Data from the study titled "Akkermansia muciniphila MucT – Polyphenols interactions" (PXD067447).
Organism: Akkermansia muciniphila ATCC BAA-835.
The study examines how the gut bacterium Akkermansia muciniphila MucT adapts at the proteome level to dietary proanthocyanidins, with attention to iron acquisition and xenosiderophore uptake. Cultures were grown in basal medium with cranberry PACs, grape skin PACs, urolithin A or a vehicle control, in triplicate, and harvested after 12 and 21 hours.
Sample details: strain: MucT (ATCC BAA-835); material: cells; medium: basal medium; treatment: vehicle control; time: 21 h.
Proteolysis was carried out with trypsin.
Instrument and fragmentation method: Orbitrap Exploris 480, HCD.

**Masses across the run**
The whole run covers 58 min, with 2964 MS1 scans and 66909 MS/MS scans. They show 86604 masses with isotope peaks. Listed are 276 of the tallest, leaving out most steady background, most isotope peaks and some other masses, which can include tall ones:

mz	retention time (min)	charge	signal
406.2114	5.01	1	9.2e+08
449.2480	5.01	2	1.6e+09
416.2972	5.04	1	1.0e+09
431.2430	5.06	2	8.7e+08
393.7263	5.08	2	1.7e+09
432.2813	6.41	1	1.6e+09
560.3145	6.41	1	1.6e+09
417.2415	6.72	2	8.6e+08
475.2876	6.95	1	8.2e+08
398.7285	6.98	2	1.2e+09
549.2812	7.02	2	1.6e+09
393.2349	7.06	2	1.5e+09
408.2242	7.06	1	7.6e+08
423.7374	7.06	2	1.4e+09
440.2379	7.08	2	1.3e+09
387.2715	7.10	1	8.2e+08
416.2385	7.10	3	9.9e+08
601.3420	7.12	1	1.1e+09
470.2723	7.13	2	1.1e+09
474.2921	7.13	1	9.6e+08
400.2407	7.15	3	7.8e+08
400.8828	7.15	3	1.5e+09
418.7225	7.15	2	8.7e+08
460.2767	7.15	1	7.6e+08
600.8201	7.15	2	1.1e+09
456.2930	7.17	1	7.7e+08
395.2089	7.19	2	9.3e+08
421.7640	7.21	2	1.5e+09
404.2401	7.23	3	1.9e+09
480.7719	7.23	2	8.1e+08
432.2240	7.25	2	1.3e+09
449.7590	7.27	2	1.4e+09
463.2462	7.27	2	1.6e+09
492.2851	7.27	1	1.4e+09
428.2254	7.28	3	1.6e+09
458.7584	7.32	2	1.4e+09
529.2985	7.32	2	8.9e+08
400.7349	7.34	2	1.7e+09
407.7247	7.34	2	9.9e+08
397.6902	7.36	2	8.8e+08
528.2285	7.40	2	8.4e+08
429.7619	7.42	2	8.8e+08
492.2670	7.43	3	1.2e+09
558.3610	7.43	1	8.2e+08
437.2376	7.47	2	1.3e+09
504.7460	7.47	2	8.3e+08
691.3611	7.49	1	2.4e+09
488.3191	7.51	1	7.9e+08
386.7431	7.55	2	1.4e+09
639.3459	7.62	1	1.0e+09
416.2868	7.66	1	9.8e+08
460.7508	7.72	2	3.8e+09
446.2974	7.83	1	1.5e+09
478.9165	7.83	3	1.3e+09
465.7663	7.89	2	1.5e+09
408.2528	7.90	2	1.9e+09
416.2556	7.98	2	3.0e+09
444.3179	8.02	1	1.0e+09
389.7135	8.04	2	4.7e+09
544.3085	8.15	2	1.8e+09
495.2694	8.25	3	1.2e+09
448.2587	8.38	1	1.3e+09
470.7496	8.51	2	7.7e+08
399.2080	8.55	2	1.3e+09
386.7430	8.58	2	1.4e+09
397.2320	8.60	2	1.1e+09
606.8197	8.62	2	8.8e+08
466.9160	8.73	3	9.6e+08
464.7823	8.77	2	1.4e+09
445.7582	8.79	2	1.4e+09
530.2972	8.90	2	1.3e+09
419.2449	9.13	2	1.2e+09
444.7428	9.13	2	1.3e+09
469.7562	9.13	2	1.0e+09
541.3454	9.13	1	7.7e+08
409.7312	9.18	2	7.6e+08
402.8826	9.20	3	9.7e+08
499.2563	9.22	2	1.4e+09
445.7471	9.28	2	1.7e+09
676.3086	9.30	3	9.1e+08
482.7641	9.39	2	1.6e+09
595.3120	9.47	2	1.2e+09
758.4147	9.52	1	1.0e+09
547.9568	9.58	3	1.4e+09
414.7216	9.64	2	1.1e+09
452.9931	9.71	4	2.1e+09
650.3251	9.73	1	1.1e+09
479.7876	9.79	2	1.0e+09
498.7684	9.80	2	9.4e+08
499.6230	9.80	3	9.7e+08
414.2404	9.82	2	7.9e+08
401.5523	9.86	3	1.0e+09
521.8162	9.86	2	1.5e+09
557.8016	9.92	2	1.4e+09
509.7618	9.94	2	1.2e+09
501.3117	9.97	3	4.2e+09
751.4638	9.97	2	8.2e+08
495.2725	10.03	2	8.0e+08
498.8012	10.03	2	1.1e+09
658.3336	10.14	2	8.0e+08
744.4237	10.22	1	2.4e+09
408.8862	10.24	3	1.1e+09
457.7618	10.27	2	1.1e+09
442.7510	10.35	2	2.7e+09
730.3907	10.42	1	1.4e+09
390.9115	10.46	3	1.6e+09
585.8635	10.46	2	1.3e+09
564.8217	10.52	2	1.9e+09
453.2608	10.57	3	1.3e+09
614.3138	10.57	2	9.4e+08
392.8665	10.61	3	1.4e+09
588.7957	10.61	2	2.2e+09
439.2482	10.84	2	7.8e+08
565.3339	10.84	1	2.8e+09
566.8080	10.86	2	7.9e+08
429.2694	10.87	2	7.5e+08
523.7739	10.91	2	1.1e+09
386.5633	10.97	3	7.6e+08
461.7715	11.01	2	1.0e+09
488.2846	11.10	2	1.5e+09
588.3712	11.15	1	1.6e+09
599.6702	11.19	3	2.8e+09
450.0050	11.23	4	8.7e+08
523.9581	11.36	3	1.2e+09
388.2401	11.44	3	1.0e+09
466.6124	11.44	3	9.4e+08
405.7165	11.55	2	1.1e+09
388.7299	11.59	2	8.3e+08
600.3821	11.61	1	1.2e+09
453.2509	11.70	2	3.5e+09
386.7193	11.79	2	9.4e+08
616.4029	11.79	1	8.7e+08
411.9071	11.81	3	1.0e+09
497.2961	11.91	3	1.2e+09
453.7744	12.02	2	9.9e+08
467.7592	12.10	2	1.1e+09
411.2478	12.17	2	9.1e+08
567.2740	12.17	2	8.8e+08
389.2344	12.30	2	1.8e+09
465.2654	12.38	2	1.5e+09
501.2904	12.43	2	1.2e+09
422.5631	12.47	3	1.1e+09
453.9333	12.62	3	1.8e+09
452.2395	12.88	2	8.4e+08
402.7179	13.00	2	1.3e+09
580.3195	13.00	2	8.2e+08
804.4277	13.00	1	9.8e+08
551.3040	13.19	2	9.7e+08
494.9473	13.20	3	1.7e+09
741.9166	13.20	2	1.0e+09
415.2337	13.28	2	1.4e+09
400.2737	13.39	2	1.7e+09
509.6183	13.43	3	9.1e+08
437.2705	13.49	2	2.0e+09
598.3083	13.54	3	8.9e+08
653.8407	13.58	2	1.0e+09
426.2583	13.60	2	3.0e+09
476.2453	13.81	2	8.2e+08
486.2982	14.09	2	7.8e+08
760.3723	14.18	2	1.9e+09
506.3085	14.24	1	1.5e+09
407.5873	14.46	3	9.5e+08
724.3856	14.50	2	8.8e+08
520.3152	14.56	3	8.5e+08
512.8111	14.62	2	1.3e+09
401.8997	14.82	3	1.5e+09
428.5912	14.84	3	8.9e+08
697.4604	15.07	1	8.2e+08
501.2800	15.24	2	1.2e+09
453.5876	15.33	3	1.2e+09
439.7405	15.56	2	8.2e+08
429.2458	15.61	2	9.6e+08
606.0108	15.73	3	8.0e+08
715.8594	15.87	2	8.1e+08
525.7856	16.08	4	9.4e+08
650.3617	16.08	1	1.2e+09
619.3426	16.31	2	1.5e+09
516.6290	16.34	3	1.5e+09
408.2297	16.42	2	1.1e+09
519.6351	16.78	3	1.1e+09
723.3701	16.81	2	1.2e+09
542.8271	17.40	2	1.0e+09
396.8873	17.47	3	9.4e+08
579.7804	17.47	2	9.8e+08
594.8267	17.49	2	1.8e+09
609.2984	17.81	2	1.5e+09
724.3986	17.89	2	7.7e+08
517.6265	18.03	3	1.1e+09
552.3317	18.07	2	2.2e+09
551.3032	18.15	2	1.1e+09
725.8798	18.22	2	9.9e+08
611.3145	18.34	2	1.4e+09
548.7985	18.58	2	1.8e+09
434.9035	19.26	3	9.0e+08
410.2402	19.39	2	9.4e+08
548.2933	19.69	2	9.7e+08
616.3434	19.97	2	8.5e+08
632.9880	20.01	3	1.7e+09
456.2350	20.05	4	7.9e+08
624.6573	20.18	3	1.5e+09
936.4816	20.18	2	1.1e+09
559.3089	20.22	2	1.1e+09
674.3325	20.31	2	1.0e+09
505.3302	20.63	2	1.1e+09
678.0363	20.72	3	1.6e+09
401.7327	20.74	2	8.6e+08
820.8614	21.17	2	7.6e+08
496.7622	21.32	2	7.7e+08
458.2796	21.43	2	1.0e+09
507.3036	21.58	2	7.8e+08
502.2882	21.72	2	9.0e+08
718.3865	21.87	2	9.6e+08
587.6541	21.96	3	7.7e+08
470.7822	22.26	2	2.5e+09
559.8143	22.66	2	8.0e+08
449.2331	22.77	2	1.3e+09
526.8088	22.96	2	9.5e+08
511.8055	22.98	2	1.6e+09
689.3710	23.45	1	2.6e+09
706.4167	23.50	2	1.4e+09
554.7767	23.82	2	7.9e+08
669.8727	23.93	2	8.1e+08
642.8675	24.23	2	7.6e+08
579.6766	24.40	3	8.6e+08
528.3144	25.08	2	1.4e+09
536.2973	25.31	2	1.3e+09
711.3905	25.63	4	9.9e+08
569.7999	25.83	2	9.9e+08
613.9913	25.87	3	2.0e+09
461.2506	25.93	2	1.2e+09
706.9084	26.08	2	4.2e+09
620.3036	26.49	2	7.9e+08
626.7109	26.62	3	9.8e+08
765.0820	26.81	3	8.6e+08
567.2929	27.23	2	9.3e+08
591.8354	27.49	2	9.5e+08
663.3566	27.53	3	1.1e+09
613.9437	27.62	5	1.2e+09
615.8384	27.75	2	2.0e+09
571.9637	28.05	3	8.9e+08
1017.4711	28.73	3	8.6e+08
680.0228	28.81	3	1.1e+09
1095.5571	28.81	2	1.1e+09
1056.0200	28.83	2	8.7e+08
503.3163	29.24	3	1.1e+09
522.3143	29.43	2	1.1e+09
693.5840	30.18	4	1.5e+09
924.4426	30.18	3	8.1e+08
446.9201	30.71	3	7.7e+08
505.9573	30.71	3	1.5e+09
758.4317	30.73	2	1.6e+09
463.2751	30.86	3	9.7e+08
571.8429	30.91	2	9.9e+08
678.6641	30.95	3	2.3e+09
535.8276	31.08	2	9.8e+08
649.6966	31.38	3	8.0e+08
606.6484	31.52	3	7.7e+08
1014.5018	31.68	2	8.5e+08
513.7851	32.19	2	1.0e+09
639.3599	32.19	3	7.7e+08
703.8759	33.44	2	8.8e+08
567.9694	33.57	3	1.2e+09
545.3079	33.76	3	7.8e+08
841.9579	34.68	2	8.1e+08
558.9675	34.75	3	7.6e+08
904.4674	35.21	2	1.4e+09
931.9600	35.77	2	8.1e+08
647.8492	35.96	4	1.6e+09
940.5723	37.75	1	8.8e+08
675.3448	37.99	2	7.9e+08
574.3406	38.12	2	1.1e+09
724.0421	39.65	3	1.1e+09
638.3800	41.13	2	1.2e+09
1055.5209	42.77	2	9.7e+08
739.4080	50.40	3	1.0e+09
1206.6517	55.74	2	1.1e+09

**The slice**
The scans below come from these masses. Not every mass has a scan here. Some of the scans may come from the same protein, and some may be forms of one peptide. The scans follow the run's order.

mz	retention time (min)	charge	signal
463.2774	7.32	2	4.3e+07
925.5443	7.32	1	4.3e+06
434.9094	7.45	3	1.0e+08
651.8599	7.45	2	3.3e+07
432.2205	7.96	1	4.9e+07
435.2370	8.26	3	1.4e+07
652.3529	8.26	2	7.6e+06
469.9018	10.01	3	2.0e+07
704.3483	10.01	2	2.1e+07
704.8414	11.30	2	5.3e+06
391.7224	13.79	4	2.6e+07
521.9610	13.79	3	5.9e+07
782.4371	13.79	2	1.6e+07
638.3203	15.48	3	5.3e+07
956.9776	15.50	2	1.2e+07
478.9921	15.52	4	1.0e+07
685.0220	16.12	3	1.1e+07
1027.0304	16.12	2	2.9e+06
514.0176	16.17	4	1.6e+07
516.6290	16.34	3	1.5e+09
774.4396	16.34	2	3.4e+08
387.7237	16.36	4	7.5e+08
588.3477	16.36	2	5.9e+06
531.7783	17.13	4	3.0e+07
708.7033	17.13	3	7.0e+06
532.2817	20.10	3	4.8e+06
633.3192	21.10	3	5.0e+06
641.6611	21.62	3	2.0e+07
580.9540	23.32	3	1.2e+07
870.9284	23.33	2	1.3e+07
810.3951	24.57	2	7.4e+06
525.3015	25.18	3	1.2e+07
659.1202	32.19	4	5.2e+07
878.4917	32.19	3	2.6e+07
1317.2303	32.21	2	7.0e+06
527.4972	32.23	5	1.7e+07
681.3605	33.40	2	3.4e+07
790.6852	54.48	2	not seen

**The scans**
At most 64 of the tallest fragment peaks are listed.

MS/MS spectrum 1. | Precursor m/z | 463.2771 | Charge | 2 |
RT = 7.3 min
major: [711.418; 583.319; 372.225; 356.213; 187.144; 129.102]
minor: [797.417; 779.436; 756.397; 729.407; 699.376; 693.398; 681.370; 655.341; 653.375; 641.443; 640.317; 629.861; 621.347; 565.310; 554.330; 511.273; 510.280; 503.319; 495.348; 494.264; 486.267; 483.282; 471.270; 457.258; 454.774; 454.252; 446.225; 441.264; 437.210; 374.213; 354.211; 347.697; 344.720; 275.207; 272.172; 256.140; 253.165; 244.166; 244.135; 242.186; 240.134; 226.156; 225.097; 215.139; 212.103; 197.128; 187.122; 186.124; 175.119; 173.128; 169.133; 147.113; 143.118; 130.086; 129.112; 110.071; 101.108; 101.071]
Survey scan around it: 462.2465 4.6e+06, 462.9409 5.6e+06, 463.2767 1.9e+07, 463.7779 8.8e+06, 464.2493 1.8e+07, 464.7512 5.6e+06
Best candidate: TIKPNPGAK (prob. 99%)
Source protein: Large ribosomal subunit protein uL15 (rplO, B2UQM8)
What each peak is: imm. K = 101.108, y1-H2O = 129.102, y1-NH3 = 130.086, y1 = 147.113, a2 = 187.144, b2-H2O = 197.128, internal PN = 212.103, b2 = 215.139, internal KP = 226.156, internal IK = 242.186, y7-NH3²⁺ = 347.697, y4-H2O = 354.211, y7²⁺ = 356.213, y4 = 372.225, y5 = 486.267, b5 = 554.330, y6 = 583.319, y7 = 711.418, b8 = 779.436

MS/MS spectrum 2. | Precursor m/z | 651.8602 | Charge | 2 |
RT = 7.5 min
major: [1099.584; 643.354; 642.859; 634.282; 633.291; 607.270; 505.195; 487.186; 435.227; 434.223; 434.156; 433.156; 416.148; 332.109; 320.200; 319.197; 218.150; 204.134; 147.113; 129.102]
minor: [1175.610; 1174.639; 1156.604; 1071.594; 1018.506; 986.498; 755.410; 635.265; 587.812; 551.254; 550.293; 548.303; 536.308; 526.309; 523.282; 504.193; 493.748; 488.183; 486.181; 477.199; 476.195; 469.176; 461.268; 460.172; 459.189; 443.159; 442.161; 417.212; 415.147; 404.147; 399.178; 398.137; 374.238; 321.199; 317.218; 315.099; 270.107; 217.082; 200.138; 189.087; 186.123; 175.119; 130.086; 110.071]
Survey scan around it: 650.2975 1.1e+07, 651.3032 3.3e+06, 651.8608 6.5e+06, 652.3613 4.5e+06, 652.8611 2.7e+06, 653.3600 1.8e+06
Best candidate: KRLGNGESSGLGK (prob. 99%)
Source protein: Large ribosomal subunit protein uL15 (rplO, B2UQM8)
What each peak is: y1-H2O = 129.102, y1-NH3 = 130.086, y1 = 147.113, y2-H2O = 186.123, y2 = 204.134, y3 = 317.218, y4 = 374.238, y5 = 461.268, b10²⁺ = 493.748, y6 = 548.303, b11²⁺ = 550.293, y12²⁺ = 587.812, precursor-H2O²⁺ = 642.859, b7 = 755.410, b10 = 986.498, y11 = 1018.506, a11 = 1071.594, b11 = 1099.584, b12 = 1156.604

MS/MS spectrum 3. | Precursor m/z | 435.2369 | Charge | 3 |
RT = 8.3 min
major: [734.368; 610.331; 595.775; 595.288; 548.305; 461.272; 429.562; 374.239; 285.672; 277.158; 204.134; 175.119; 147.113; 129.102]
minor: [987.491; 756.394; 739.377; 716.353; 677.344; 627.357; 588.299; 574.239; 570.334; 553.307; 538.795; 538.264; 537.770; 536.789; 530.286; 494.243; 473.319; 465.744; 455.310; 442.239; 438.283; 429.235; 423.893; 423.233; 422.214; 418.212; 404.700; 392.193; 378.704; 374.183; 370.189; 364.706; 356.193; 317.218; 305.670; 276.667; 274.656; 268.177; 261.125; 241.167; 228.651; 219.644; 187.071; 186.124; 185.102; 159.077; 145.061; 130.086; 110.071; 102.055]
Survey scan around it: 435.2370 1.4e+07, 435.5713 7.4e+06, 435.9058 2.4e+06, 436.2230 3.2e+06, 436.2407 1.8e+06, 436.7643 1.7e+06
Compared with scan 2, the neutral mass is about 0.98 Da heavier. Shared peaks include scan 2's y1, y2, y3, y4, y5 and y6. Moved by the same mass, divided by the ion's charge: scan 2's b7 to 756.394, b10 to 987.491, b10²⁺ to 494.243, y12²⁺ to 588.299.
Best candidate: KRLGN[+0.9840]GESSGLGK (prob. 85%); anything else (prob. 15%)
Source protein: Large ribosomal subunit protein uL15 (rplO, B2UQM8)
What each peak is: imm. E = 102.055, y1-H2O = 129.102, y1-NH3 = 130.086, internal SG = 145.061, y1 = 147.113, internal GE-CO = 159.077, y2-H2O = 186.124, internal GE = 187.071, y2 = 204.134, b4-NH3²⁺ = 219.644, b2-NH3 = 268.177, y6²⁺ = 274.656, b5-H2O²⁺ = 276.667, b5-NH3²⁺ = 277.158, b5²⁺ = 285.672, b6-NH3²⁺ = 305.670, y3 = 317.218, b7-NH3²⁺ = 370.189, y4 = 374.239, b7²⁺ = 378.704, b8²⁺ = 422.214, precursor-H2O³⁺ = 429.235, precursor-NH3³⁺ = 429.562, b4-NH3 = 438.283, internal RLGN[+0.9840] = 442.239, b4 = 455.310, y5 = 461.272, b10²⁺ = 494.243, y6-H2O = 530.286, y6 = 548.305, b5-NH3 = 553.307, b5 = 570.334, y12²⁺ = 588.299, b6-NH3 = 610.331, b6 = 627.357, y7 = 677.344, y8-H2O = 716.353, y8 = 734.368, b7-NH3 = 739.377, b7 = 756.394, b10 = 987.491

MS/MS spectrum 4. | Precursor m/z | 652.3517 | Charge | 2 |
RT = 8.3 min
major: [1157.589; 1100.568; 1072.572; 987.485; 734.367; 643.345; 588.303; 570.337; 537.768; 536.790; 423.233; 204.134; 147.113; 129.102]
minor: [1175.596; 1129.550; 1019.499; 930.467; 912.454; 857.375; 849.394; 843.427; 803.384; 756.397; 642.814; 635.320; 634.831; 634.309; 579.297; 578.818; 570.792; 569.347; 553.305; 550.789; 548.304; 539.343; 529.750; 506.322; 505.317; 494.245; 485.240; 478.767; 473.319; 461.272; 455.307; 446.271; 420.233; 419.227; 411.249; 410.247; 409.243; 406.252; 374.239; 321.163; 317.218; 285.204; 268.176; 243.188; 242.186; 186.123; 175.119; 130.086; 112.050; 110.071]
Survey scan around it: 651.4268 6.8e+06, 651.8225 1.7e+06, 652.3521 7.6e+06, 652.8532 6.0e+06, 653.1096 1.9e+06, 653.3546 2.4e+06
Same neutral mass as scan 3, at another charge and at about the same time. Shared peaks include scan 3's y1, y2, y3, y4, y5, y6, y8 and y12²⁺.
Best candidate: KRLGN[+0.9840]GESSGLGK (prob. 99%)
Source protein: Large ribosomal subunit protein uL15 (rplO, B2UQM8)
What each peak is: y1-H2O = 129.102, y1-NH3 = 130.086, y1 = 147.113, y2-H2O = 186.123, y2 = 204.134, b2-NH3 = 268.176, b2 = 285.204, y3 = 317.218, y4 = 374.239, b4 = 455.307, y5 = 461.272, b10-H2O²⁺ = 485.240, b10²⁺ = 494.245, y6 = 548.304, b11²⁺ = 550.789, b5-NH3 = 553.305, b5 = 570.337, b12²⁺ = 579.297, y12²⁺ = 588.303, precursor-H2O²⁺ = 643.345, y8 = 734.367, b7 = 756.397, b8 = 843.427, y9 = 849.394, b9-H2O = 912.454, b9 = 930.467, b10 = 987.485, y11 = 1019.499, a11 = 1072.572, b11 = 1100.568, b12 = 1157.589, y12 = 1175.596

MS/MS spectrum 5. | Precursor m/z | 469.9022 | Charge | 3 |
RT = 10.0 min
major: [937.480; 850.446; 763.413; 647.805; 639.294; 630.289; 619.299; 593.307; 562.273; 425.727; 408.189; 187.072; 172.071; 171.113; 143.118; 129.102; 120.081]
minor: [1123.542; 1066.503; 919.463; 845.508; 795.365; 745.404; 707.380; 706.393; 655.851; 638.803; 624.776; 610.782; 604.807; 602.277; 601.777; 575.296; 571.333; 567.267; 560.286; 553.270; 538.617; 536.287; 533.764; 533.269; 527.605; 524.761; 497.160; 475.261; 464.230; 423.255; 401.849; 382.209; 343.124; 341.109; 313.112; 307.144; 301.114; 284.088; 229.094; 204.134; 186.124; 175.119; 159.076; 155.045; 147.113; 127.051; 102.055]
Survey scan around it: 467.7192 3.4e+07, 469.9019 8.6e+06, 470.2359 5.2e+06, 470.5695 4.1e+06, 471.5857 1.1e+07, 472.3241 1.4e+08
Best candidate: LGNGESSGLGKTCGK (prob. 99%)
Source protein: Large ribosomal subunit protein uL15 (rplO, B2UQM8)
What each peak is: imm. E = 102.055, y1-H2O = 129.102, a2 = 143.118, y1 = 147.113, internal GE-CO = 159.076, b2 = 171.113, internal GN = 172.071, y2-H2O = 186.124, internal GE = 187.072, y2 = 204.134, internal GNG = 229.094, internal NGE = 301.114, y3 = 307.144, y8²⁺ = 382.209, y4 = 408.189, y9²⁺ = 425.727, precursor-NH3³⁺ = 464.230, y11-H2O²⁺ = 524.761, y11²⁺ = 533.764, y5 = 536.287, y12-H2O²⁺ = 553.270, y12²⁺ = 562.273, y6-H2O = 575.296, y6 = 593.307, y13-NH3²⁺ = 610.782, y13²⁺ = 619.299, y14-H2O²⁺ = 638.803, y14-NH3²⁺ = 639.294, y14²⁺ = 647.805, y7 = 706.393, y8-H2O = 745.404, y8 = 763.413, y9 = 850.446, y10-H2O = 919.463, y10 = 937.480, y12 = 1123.542

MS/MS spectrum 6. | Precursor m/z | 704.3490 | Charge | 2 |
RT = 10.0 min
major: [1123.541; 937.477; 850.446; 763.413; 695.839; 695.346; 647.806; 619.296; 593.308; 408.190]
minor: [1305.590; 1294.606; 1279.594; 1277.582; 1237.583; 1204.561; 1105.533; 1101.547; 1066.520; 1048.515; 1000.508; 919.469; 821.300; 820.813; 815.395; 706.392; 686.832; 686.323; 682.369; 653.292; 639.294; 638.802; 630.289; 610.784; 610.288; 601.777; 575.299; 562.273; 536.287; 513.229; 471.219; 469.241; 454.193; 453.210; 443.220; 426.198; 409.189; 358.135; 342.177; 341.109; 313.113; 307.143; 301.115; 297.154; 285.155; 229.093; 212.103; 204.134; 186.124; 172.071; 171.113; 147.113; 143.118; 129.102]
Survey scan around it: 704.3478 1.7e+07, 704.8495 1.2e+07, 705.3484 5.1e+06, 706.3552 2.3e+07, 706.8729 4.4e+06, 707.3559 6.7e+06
Same neutral mass as scan 5, at another charge and at about the same time. Shared peaks include that scan's y7, y8, y9, y10, y12, y12²⁺, y13²⁺ and y14²⁺.
Best candidate: LGNGESSGLGKTCGK (prob. 99%)
Source protein: Large ribosomal subunit protein uL15 (rplO, B2UQM8)
What each peak is: y1-H2O = 129.102, a2 = 143.118, y1 = 147.113, b2 = 171.113, internal GN = 172.071, y2-H2O = 186.124, y2 = 204.134, internal GNG = 229.093, b3 = 285.155, internal NGE = 301.115, y3 = 307.143, b4 = 342.177, internal GNGE = 358.135, y4 = 408.190, b5-H2O = 453.210, b5-NH3 = 454.193, y10²⁺ = 469.241, b5 = 471.219, y5 = 536.287, y12²⁺ = 562.273, y6-H2O = 575.299, y6 = 593.308, y13-H2O²⁺ = 610.288, y13-NH3²⁺ = 610.784, y13²⁺ = 619.296, y14-H2O²⁺ = 638.802, y14-NH3²⁺ = 639.294, y14²⁺ = 647.806, precursor-H2O²⁺ = 695.346, precursor-NH3²⁺ = 695.839, y7 = 706.392, y8 = 763.413, b9 = 815.395, y9 = 850.446, y10-H2O = 919.469, y10 = 937.477, b11 = 1000.508, y11-H2O = 1048.515, y11 = 1066.520, b12 = 1101.547, y12-H2O = 1105.533, y12 = 1123.541, b13 = 1204.561, y13 = 1237.583, y14-NH3 = 1277.582, y14 = 1294.606

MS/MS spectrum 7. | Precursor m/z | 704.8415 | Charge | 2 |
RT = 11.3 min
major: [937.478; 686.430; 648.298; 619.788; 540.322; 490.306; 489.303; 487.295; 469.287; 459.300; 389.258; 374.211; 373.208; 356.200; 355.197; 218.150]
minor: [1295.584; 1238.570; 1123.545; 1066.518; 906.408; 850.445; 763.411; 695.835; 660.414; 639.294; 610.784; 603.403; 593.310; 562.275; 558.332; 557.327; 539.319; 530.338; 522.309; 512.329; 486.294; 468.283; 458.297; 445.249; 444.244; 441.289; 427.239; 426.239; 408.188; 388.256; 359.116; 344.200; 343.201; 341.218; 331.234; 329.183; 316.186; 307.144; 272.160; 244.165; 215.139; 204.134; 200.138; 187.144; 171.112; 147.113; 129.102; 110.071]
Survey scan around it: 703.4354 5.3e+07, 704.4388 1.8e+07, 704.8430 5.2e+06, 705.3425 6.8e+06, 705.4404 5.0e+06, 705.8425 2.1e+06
Against scan 5, the neutral mass is about 0.98 Da heavier. Shared peaks include that scan's y3, y4, y6, y8, y9, y10, y12 and y12²⁺. Shifted by that mass, divided by the ion's charge: scan 5's y13²⁺ to 619.788, y14²⁺ to 648.298.
Best candidate: LGN[+0.9840]GESSGLGKTCGK (prob. 99%)
Source protein: Large ribosomal subunit protein uL15 (rplO, B2UQM8)
What each peak is: y1-H2O = 129.102, y1 = 147.113, b2 = 171.112, y2 = 204.134, y3 = 307.144, y8-H2O²⁺ = 373.208, y4 = 408.188, y12²⁺ = 562.275, y6 = 593.310, y13-H2O²⁺ = 610.784, y13²⁺ = 619.788, y14-H2O²⁺ = 639.294, y14²⁺ = 648.298, precursor-H2O²⁺ = 695.835, y8 = 763.411, y9 = 850.445, y10 = 937.478, y11 = 1066.518, y12 = 1123.545, y13 = 1238.570, y14 = 1295.584

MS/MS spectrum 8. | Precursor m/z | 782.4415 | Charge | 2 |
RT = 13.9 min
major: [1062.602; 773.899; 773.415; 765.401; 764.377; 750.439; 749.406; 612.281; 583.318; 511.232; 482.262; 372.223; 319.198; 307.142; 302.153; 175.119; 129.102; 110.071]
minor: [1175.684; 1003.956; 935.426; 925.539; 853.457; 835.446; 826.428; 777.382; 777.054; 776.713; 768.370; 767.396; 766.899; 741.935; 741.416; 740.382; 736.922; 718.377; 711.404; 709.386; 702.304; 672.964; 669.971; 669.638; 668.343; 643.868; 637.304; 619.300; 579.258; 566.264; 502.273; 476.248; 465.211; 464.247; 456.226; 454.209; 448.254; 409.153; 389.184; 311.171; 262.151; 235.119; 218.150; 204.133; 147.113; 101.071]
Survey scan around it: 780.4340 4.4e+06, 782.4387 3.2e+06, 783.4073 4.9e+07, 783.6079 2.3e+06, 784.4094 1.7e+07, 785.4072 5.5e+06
Relative to scan 1, the neutral mass is about 638.33 Da heavier. Shared peaks include that scan's y1, y4, y6 and y7. Moved by the same mass: scan 1's b2 to 853.457 (b7 here).
Best candidate: M[+15.9949]LQLHTIKPNPGAK (prob. 99%)
Source protein: Large ribosomal subunit protein uL15 (rplO, B2UQM8)
What each peak is: imm. Q = 101.071, imm. H = 110.071, y1-H2O = 129.102, y1 = 147.113, y2 = 218.150, y4 = 372.223, b3 = 389.184, b4 = 502.273, y6 = 583.318, y12-NH3²⁺ = 643.868, b13²⁺ = 709.386, y7 = 711.404, b6 = 740.382, precursor-CH4SO²⁺ = 750.439, b7-H2O = 835.446, b7 = 853.457, y9 = 925.539, y10 = 1062.602, y11 = 1175.684

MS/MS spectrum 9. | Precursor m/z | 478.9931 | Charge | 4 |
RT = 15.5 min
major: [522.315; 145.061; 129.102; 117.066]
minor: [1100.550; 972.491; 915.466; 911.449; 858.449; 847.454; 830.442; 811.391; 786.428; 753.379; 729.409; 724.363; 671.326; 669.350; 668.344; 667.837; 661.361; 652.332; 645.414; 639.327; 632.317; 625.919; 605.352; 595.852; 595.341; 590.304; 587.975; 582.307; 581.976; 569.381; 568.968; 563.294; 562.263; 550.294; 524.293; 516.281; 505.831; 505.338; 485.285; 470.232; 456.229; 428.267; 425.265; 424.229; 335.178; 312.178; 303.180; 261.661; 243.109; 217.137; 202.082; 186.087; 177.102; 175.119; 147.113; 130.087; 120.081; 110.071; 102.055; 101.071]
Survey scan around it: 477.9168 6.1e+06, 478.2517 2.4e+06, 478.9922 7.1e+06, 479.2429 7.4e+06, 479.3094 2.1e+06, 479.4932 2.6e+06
Best candidate: SGGTIRPGFEGGQM[+15.9949]PLHR (prob. 99%)
Source protein: Large ribosomal subunit protein uL15 (rplO, B2UQM8)
What each peak is: imm. Q = 101.071, imm. E = 102.055, imm. H = 110.071, a2 = 117.066, imm. F = 120.081, b2 = 145.061, y1 = 175.119, internal GQ = 186.087, b3 = 202.082, internal GGQ = 243.109, y4²⁺ = 261.661, y5-CH4SO²⁺ = 303.180, y2 = 312.178, y5²⁺ = 335.178, y8-CH4SO²⁺ = 424.229, y3 = 425.265, y8²⁺ = 456.229, y4 = 522.315, y16³⁺ = 590.304, y5-CH4SO = 605.352, y12-CH4SO²⁺ = 639.327, y5 = 669.350, y12²⁺ = 671.326, y8-CH4SO = 847.454, y8 = 911.449

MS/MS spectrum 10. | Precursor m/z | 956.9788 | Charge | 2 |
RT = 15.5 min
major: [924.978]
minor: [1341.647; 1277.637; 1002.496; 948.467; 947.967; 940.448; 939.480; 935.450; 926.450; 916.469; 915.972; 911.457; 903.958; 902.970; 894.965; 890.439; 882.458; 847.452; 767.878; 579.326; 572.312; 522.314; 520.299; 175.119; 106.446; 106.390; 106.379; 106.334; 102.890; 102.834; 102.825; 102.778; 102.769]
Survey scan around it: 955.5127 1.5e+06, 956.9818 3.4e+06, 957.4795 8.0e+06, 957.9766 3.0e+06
The same neutral mass as scan 9, in a different charge state and at about the same time. Recurring here: that scan's y1, y4 and y8.
Best candidate: SGGTIRPGFEGGQM[+15.9949]PLHR (prob. 60%); anything else (prob. 40%)
Source protein: Large ribosomal subunit protein uL15 (rplO, B2UQM8), if the peptide is right
What each peak is: y1 = 175.119, y4 = 522.314, b6 = 572.312, y8-CH4SO = 847.452, y8 = 911.457, precursor-CH4SO²⁺ = 924.978, precursor-H2O²⁺ = 947.967, precursor-NH3²⁺ = 948.467, b10 = 1002.496, y12-CH4SO = 1277.637, y12 = 1341.647

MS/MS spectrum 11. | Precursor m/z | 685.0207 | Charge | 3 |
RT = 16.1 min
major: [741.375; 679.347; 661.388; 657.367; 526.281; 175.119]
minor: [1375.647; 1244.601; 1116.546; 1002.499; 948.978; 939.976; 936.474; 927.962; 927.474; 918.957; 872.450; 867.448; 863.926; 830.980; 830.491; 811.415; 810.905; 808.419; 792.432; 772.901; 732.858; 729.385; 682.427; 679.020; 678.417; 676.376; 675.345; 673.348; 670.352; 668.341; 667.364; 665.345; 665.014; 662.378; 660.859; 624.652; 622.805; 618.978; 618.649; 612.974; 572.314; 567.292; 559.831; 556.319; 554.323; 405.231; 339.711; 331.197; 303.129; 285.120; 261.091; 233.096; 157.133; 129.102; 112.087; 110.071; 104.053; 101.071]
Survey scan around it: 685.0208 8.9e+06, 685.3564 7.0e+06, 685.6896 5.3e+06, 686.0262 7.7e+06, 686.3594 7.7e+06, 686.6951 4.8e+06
Compared with scan 9, this peptide measures about 140.10 Da heavier. Shared peaks include scan 9's y1. Moved by the same mass, divided by the ion's charge: that scan's y5²⁺ to 405.231 (y6²⁺ here), y8²⁺ to 526.281 (y9²⁺ here), y12²⁺ to 741.375 (y13²⁺ here).
Best candidate: SGGTIRPGFEGGQMPLHRR (prob. 90%)
Source protein: Large ribosomal subunit protein uL15 (rplO, B2UQM8)
What each peak is: imm. Q = 101.071, imm. M = 104.053, imm. H = 110.071, imm. R-NH3 = 112.087, y1 = 175.119, b4-H2O = 285.120, b4 = 303.129, y5-NH3²⁺ = 331.197, y5²⁺ = 339.711, y6²⁺ = 405.231, y9²⁺ = 526.281, b6 = 572.314, b13²⁺ = 622.805, y5-NH3 = 661.388, y5 = 678.417, precursor-H2O³⁺ = 679.020, precursor-NH3³⁺ = 679.347, y13-NH3²⁺ = 732.858, y13²⁺ = 741.375, y6-NH3 = 792.432, y14-NH3²⁺ = 810.905, y15-NH3²⁺ = 867.448, b18²⁺ = 939.976, b10 = 1002.499, b12 = 1116.546, b13 = 1244.601, b14 = 1375.647

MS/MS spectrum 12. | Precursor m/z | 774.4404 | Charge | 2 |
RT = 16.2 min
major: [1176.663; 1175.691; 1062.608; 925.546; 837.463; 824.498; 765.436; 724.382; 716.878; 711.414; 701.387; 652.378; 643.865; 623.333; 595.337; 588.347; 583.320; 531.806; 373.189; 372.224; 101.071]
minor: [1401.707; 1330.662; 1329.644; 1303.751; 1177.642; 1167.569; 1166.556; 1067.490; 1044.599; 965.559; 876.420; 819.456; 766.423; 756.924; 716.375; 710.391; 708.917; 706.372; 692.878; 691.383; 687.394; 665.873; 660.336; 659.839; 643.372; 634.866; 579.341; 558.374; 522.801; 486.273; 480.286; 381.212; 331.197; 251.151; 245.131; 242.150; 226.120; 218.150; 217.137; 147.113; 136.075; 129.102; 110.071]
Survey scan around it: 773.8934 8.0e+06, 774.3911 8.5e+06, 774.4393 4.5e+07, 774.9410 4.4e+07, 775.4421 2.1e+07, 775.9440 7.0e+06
Compared with scan 8, the neutral mass is about 16.00 Da lighter. The peaks in common include that scan's y1, y2, y4, y6, y7, y9 and y11. Moved by the same mass, divided by the ion's charge: scan 8's b3 to 373.189, b4 to 486.273, b6 to 724.382, b7 to 837.463, b13²⁺ to 701.387.
Best candidate: MLQLHTIKPNPGAK (prob. 99%)
Source protein: Large ribosomal subunit protein uL15 (rplO, B2UQM8)
What each peak is: imm. Q = 101.071, imm. H = 110.071, y1-H2O = 129.102, y1 = 147.113, a2 = 217.137, y2 = 218.150, internal PGA = 226.120, internal LQ = 242.150, b2 = 245.131, internal LH = 251.151, y4 = 372.224, b3 = 373.189, b4 = 486.273, b9-H2O²⁺ = 522.801, b9²⁺ = 531.806, y11-H2O²⁺ = 579.341, y6 = 583.320, y11²⁺ = 588.347, a5 = 595.337, b5 = 623.333, y12-H2O²⁺ = 643.372, y12-NH3²⁺ = 643.865, y12²⁺ = 652.378, b12²⁺ = 665.873, b13-NH3²⁺ = 692.878, b13²⁺ = 701.387, b6-H2O = 706.372, y13²⁺ = 708.917, y7 = 711.414, b6 = 724.382, precursor-H2O²⁺ = 765.436, b7-H2O = 819.456, y8 = 824.498, b7 = 837.463, y9 = 925.546, b8 = 965.559, b9-H2O = 1044.599, b9 = 1062.608, y11 = 1175.691, b10 = 1176.663, y12 = 1303.751

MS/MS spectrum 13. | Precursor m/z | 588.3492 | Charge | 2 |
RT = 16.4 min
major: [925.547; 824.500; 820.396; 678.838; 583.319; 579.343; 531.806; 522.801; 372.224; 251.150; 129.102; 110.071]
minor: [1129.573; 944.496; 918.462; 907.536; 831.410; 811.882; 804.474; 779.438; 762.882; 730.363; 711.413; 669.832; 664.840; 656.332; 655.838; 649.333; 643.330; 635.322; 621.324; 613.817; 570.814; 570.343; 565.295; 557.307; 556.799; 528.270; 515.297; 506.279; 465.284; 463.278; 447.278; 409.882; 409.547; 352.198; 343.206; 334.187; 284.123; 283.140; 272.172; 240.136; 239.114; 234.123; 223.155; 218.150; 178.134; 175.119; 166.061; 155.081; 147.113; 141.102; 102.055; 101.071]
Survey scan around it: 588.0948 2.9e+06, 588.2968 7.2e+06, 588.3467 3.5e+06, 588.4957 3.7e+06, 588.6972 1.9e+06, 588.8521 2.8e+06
Relative to scan 1, the neutral mass is about 250.14 Da heavier. The peaks in common include scan 1's y1, y4, y6 and y7. Shifted by that mass: that scan's b2 to 465.284 (b4 here), b5 to 804.474 (b7 here).
Best candidate: LHTIKPNPGAK (prob. 99%)
Source protein: Large ribosomal subunit protein uL15 (rplO, B2UQM8)
What each peak is: imm. H = 110.071, y1-H2O = 129.102, y1 = 147.113, internal PG = 155.081, y2 = 218.150, a2 = 223.155, internal HT = 239.114, b2 = 251.150, b3-H2O = 334.187, b3 = 352.198, y4 = 372.224, y9²⁺ = 463.278, b4 = 465.284, b10²⁺ = 515.297, y10-H2O²⁺ = 522.801, y10²⁺ = 531.806, precursor-H2O²⁺ = 579.343, y6 = 583.319, y7 = 711.413, b7 = 804.474, y8 = 824.500, y9-H2O = 907.536, y9 = 925.547

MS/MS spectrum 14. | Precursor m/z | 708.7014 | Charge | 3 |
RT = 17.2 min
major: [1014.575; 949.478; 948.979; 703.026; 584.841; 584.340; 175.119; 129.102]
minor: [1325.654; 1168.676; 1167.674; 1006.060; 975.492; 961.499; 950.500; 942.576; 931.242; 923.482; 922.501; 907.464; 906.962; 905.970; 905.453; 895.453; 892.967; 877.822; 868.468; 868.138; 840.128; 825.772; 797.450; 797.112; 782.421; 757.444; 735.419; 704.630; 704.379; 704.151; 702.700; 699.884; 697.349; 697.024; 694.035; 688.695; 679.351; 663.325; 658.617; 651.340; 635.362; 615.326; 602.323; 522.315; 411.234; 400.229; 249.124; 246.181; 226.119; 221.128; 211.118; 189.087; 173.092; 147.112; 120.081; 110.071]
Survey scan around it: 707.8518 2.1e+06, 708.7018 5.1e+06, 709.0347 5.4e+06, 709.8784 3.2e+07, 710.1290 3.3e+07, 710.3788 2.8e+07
Best candidate: ARSGGTIRPGFEGGQMPLHR (prob. 90%)
Source protein: Large ribosomal subunit protein uL15 (rplO, B2UQM8)
What each peak is: imm. H = 110.071, imm. F = 120.081, y1 = 175.119, b2-NH3 = 211.118, b8²⁺ = 400.229, y4 = 522.315, b12²⁺ = 615.326, y12²⁺ = 663.325, precursor-H2O³⁺ = 702.700, precursor-NH3³⁺ = 703.026, b8-NH3 = 782.421, y8 = 895.453, b18²⁺ = 906.962, b18²⁺ 13C = 907.464, y18²⁺ = 948.979, y18²⁺ 13C = 949.478, b19²⁺ = 975.492, y12 = 1325.654

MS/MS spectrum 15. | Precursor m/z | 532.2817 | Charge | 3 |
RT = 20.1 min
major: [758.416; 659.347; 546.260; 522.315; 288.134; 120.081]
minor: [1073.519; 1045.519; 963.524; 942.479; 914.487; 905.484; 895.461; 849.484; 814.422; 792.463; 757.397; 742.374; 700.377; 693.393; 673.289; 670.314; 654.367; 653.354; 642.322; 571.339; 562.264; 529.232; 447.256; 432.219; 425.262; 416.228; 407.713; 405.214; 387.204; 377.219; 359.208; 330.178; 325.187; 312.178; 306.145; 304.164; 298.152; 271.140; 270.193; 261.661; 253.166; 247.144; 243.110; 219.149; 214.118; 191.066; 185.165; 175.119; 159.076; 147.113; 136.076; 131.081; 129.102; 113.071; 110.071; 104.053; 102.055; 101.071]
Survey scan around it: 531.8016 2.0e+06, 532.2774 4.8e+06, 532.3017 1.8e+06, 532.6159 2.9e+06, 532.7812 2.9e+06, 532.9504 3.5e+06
Against scan 14, this peptide measures about 529.26 Da lighter. Recurring here: scan 14's y1, y4 and y8.
Best candidate: IRPGFEGGQMPLHR (prob. 99%)
Source protein: Large ribosomal subunit protein uL15 (rplO, B2UQM8)
What each peak is: imm. Q = 101.071, imm. E = 102.055, imm. M = 104.053, imm. H = 110.071, imm. F = 120.081, y1 = 175.119, internal GGQ = 243.110, b2-NH3 = 253.166, y4²⁺ = 261.661, b2 = 270.193, y2 = 312.178, b8²⁺ = 407.713, y3 = 425.262, y4 = 522.315, b5 = 571.339, y5 = 653.354, b6 = 700.377, b7 = 757.397, b8 = 814.422, y8 = 895.461, a9 = 914.487, b9 = 942.479, a10 = 1045.519, b10 = 1073.519

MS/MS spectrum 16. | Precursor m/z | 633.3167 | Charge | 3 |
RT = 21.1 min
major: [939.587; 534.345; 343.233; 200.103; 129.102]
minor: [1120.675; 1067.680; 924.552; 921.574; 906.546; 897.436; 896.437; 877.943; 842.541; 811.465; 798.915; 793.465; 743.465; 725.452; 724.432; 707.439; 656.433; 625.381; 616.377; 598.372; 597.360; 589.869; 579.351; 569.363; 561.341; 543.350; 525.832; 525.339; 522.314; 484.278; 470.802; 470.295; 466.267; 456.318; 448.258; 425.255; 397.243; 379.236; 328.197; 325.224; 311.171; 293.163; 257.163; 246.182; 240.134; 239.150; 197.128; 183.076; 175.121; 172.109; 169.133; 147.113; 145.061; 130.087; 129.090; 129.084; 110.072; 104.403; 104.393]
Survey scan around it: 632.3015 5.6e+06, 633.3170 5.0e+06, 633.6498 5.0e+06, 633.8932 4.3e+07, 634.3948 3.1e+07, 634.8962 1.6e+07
Best candidate: SGGTIRPGFEGGQ[+0.9840]MPLHR (prob. 40%); anything else (prob. 60%)
Source protein: Large ribosomal subunit protein uL15 (rplO, B2UQM8), if the peptide is right
What each peak is: imm. H = 110.072, b2 = 145.061, y1 = 175.121, y3 = 425.255, y4 = 522.314, y8 = 896.437, y17-NH3²⁺ = 897.436

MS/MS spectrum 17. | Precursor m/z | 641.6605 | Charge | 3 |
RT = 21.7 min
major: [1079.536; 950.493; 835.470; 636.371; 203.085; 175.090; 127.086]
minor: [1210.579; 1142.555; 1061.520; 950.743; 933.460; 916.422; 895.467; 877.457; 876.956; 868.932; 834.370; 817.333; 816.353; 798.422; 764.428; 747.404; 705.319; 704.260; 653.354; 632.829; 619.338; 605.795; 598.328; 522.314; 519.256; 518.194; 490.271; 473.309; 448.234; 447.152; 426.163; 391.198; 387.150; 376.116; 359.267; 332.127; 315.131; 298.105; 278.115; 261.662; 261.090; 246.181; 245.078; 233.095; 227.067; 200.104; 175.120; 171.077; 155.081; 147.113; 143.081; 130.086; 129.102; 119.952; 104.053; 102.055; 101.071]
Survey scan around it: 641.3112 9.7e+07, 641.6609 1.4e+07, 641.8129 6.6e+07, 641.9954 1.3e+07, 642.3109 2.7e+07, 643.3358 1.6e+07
Best candidate: [+26.0157]-SGGTIRPGFEGGQMPLHR (prob. 30%); anything else (prob. 70%)
Source protein: Large ribosomal subunit protein uL15 (rplO, B2UQM8), if the peptide is right
What each peak is: imm. Q = 101.071, imm. E = 102.055, imm. M = 104.053, a2 = 143.081, b2 = 171.077, y1 = 175.120, a3 = 200.104, y4²⁺ = 261.662, y8²⁺ = 448.234, y4 = 522.314, b6 = 598.328, y11-H2O²⁺ = 605.795, y5 = 653.354, y16²⁺ = 876.956, y16²⁺ 13C = 877.457, y8 = 895.467, b12 = 1142.555, y11-H2O = 1210.579

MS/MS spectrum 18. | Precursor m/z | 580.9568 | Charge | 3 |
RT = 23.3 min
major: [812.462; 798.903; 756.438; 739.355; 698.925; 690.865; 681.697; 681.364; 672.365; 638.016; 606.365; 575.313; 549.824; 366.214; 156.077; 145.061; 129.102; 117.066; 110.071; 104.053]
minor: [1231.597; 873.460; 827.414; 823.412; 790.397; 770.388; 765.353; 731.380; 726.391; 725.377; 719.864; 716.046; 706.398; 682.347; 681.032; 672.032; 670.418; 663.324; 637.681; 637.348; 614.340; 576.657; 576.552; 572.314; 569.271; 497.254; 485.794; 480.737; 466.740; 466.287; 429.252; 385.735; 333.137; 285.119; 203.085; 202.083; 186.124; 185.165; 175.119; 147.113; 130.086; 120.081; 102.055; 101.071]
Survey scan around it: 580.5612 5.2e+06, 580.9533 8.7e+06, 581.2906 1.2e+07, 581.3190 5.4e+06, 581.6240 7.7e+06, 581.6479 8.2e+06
Compared with scan 9, the neutral mass is about 172.09 Da lighter. Recurring here: that scan's b2 and b3. Shifted by that mass: that scan's y5 to 497.254 (y4 here), y8 to 739.355 (y7 here).
Best candidate: SGGTIRPGFEGGQMPLH (prob. 99%)
Source protein: Large ribosomal subunit protein uL15 (rplO, B2UQM8)
What each peak is: imm. Q = 101.071, imm. E = 102.055, imm. M = 104.053, imm. H = 110.071, a2 = 117.066, imm. F = 120.081, b2 = 145.061, y1 = 156.077, b3 = 202.083, b4-H2O = 285.119, y3 = 366.214, y4 = 497.254, b6 = 572.314, y12²⁺ = 663.324, y13²⁺ = 719.864, b8 = 726.391, y7 = 739.355, y14²⁺ = 770.388, y15-NH3²⁺ = 790.397, y15²⁺ = 798.903, y16²⁺ = 827.414, b9 = 873.460

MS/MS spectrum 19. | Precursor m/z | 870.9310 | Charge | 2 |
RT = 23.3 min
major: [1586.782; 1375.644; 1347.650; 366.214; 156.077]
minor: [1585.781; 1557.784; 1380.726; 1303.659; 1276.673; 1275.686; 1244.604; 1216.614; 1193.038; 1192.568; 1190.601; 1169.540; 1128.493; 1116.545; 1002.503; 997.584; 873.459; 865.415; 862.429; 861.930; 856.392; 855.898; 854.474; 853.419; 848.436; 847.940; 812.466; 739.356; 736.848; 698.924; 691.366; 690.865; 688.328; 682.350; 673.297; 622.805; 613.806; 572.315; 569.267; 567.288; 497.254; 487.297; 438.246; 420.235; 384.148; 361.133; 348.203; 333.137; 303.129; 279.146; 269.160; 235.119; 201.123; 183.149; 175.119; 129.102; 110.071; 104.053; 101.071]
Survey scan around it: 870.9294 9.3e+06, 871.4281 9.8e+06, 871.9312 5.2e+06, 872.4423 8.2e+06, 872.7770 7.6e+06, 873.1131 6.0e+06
Same neutral mass as scan 18, in a different charge state and at about the same time. The peaks in common include that scan's b6, b9, y1, y3, y4 and y7.
Best candidate: SGGTIRPGFEGGQMPLH (prob. 99%)
Source protein: Large ribosomal subunit protein uL15 (rplO, B2UQM8)
What each peak is: imm. Q = 101.071, imm. M = 104.053, imm. H = 110.071, y1 = 156.077, y2 = 269.160, b4 = 303.129, y3-H2O = 348.203, y3 = 366.214, y4 = 497.254, b6 = 572.315, b13-H2O²⁺ = 613.806, b13²⁺ = 622.805, b14²⁺ = 688.328, b15²⁺ = 736.848, y7 = 739.356, precursor-H2O²⁺ = 861.930, b9 = 873.459, b10 = 1002.503, b12 = 1116.545, y11 = 1169.540, a13 = 1216.614, b13 = 1244.604, a14 = 1347.650, b14 = 1375.644, a16 = 1557.784, b16 = 1585.781, b16 13C = 1586.782

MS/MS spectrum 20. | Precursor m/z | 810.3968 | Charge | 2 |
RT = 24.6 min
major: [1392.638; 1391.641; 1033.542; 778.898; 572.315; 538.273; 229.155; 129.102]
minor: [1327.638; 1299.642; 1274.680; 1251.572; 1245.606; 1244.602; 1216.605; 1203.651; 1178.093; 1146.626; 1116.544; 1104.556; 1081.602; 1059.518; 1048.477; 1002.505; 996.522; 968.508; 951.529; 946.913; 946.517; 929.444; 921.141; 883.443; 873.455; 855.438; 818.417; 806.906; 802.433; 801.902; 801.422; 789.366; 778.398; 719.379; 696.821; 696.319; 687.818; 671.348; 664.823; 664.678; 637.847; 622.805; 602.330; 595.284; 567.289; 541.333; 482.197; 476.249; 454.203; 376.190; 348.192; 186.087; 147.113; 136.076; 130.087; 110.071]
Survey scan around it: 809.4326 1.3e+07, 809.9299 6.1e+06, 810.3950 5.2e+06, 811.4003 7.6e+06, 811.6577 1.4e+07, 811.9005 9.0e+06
Relative to scan 19, the neutral mass is about 121.07 Da lighter. Shared peaks include scan 19's b6, b9, b10, b12, b13 and b13²⁺. Shifted by that mass: scan 19's y4 to 376.190 (y3 here), y11 to 1048.477 (y10 here).
Best candidate: SGGTIRPGFEGGQM[+15.9949]PL (prob. 90%)
Source protein: Large ribosomal subunit protein uL15 (rplO, B2UQM8)
What each peak is: y2 = 229.155, y3 = 376.190, b6 = 572.315, b13²⁺ = 622.805, b14²⁺ = 696.319, b14²⁺ 13C = 696.821, precursor-CH4SO²⁺ = 778.398, precursor-CH4SO²⁺ 13C = 778.898, b9 = 873.455, b10 = 1002.505, y10 = 1048.477, b11 = 1059.518, b12 = 1116.544, a13 = 1216.605, b13 = 1244.602, b13 13C = 1245.606, y12-H2O = 1299.642, b14-CH4SO = 1327.638, b14 = 1391.641, b14 13C = 1392.638

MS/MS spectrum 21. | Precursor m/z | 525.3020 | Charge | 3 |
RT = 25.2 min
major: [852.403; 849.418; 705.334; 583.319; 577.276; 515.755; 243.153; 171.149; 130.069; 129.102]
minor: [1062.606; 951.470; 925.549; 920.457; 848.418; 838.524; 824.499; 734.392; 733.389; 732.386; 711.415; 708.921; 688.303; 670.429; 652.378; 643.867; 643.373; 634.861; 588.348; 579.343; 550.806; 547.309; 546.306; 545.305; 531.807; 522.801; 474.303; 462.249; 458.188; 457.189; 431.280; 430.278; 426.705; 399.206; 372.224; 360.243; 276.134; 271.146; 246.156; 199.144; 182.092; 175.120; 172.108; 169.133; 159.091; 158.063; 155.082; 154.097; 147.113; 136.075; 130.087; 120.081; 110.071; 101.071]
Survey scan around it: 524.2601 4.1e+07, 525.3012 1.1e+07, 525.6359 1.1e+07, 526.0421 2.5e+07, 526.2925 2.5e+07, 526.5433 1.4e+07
Relative to scan 12, the neutral mass is about 26.02 Da heavier. Shared peaks include scan 12's y4, y6, y7, y8, y9, y11²⁺, y12²⁺ and y13²⁺. Moved by the same mass: that scan's b2 to 271.146, b3 to 399.206.
Best candidate: [+26.0157]-MLQLHTIKPNPGAK (prob. 90%)
Source protein: Large ribosomal subunit protein uL15 (rplO, B2UQM8)
What each peak is: imm. Q = 101.071, imm. H = 110.071, y1-H2O = 129.102, a1 = 130.069, y1-NH3 = 130.087, y1 = 147.113, b1 = 158.063, a2 = 243.153, b2 = 271.146, y4 = 372.224, b3 = 399.206, y10-H2O²⁺ = 522.801, y10²⁺ = 531.807, y11-H2O²⁺ = 579.343, y6 = 583.319, y11²⁺ = 588.348, y12-H2O²⁺ = 643.373, y12-NH3²⁺ = 643.867, y12²⁺ = 652.378, y13²⁺ = 708.921, y7 = 711.415, b6-H2O = 732.386, y8 = 824.499, y9 = 925.549, y10 = 1062.606

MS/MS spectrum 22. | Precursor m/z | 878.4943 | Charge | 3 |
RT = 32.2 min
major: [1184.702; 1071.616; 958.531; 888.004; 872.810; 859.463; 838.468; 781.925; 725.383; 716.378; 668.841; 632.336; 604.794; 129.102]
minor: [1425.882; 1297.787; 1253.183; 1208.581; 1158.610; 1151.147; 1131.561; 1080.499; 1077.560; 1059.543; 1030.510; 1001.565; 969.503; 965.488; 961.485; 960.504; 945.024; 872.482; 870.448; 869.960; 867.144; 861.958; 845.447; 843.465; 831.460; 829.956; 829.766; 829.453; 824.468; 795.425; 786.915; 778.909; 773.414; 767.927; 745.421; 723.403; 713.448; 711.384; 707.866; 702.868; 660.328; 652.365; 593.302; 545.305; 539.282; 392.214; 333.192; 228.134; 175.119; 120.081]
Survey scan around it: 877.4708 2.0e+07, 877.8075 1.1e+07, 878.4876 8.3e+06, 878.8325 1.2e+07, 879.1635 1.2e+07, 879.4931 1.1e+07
Best candidate: KGFNNTRFQDKILIVNLSQLER (prob. 99%)
Source protein: Large ribosomal subunit protein uL15 (rplO, B2UQM8)
What each peak is: imm. F = 120.081, y1 = 175.119, internal NL = 228.134, b3 = 333.192, y4 = 545.305, b10²⁺ = 604.794, y5 = 632.336, b11-NH3²⁺ = 660.328, b11²⁺ = 668.841, y12²⁺ = 713.448, b12-H2O²⁺ = 716.378, b12²⁺ = 725.383, y6 = 745.421, b13-NH3²⁺ = 773.414, b13²⁺ = 781.925, b14-NH3²⁺ = 829.956, b14²⁺ = 838.468, y7 = 859.463, precursor-H2O³⁺ = 872.482, precursor-NH3³⁺ = 872.810, b15²⁺ = 888.004, b16²⁺ = 945.024, y8 = 958.531, b8 = 965.488, b17²⁺ = 1001.565, y9 = 1071.616, y19²⁺ = 1151.147, y10 = 1184.702, b10 = 1208.581, y21²⁺ = 1253.183, y11 = 1297.787, y12 = 1425.882

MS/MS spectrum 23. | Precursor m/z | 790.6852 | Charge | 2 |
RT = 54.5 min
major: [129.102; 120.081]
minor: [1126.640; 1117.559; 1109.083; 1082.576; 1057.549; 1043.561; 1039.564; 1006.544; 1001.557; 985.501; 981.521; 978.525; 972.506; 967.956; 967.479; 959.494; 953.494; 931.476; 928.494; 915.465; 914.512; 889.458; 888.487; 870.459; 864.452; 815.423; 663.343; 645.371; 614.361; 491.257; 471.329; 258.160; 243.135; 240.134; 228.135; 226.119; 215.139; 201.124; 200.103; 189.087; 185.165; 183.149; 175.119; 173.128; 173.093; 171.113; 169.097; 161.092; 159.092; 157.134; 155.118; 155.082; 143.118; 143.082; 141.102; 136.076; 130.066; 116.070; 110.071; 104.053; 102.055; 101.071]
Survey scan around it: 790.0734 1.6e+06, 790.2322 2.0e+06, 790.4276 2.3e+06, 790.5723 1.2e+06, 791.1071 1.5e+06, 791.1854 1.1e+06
Best candidate: no confident match

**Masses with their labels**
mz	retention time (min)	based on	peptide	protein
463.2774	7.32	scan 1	TIKPNPGAK	rplO
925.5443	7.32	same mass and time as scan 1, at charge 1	TIKPNPGAK	rplO
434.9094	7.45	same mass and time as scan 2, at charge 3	KRLGNGESSGLGK	rplO
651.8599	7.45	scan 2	KRLGNGESSGLGK	rplO
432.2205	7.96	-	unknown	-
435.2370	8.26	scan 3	KRLGN[+0.9840]GESSGLGK	rplO
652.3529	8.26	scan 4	KRLGN[+0.9840]GESSGLGK	rplO
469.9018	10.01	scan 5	LGNGESSGLGKTCGK	rplO
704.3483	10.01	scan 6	LGNGESSGLGKTCGK	rplO
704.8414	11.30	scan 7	LGN[+0.9840]GESSGLGKTCGK	rplO
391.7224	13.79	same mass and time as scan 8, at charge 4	M[+15.9949]LQLHTIKPNPGAK	rplO
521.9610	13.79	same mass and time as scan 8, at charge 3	M[+15.9949]LQLHTIKPNPGAK	rplO
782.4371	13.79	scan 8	M[+15.9949]LQLHTIKPNPGAK	rplO
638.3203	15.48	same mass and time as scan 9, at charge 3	SGGTIRPGFEGGQM[+15.9949]PLHR	rplO
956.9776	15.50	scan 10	SGGTIRPGFEGGQM[+15.9949]PLHR (uncertain)	rplO, if the peptide is right
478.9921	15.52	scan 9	SGGTIRPGFEGGQM[+15.9949]PLHR	rplO
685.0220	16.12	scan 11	SGGTIRPGFEGGQMPLHRR	rplO
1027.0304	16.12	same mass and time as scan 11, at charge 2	SGGTIRPGFEGGQMPLHRR	rplO
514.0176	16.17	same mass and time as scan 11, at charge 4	SGGTIRPGFEGGQMPLHRR	rplO
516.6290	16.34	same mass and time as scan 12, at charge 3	MLQLHTIKPNPGAK	rplO
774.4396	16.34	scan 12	MLQLHTIKPNPGAK	rplO
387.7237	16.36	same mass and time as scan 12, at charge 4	MLQLHTIKPNPGAK	rplO
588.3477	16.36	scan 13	LHTIKPNPGAK	rplO
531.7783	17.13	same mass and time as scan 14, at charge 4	ARSGGTIRPGFEGGQMPLHR	rplO
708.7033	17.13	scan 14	ARSGGTIRPGFEGGQMPLHR	rplO
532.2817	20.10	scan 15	IRPGFEGGQMPLHR	rplO
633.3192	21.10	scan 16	SGGTIRPGFEGGQ[+0.9840]MPLHR (only a guess)	rplO, if the peptide is right
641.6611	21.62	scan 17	[+26.0157]-SGGTIRPGFEGGQMPLHR (only a guess)	rplO, if the peptide is right
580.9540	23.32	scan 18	SGGTIRPGFEGGQMPLH	rplO
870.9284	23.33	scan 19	SGGTIRPGFEGGQMPLH	rplO
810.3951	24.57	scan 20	SGGTIRPGFEGGQM[+15.9949]PL	rplO
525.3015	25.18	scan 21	[+26.0157]-MLQLHTIKPNPGAK	rplO
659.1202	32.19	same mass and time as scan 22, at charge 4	KGFNNTRFQDKILIVNLSQLER	rplO
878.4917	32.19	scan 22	KGFNNTRFQDKILIVNLSQLER	rplO
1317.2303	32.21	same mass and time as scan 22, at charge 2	KGFNNTRFQDKILIVNLSQLER	rplO
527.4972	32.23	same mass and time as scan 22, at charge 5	KGFNNTRFQDKILIVNLSQLER	rplO
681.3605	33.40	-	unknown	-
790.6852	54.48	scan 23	unknown	-

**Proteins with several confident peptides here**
- Scans 1, 2, 3, 4, 5, 6, 7, 8, 9, 11, 12, 13, 14, 15, 18, 19, 20, 21 and 22: 12 peptides of Large ribosomal subunit protein uL15 (rplO, B2UQM8). These scans cover residues 1-14, 18-34, 41-61 and 65-86 of its 152 residues. Scans 10, 16 and 17 may belong here too.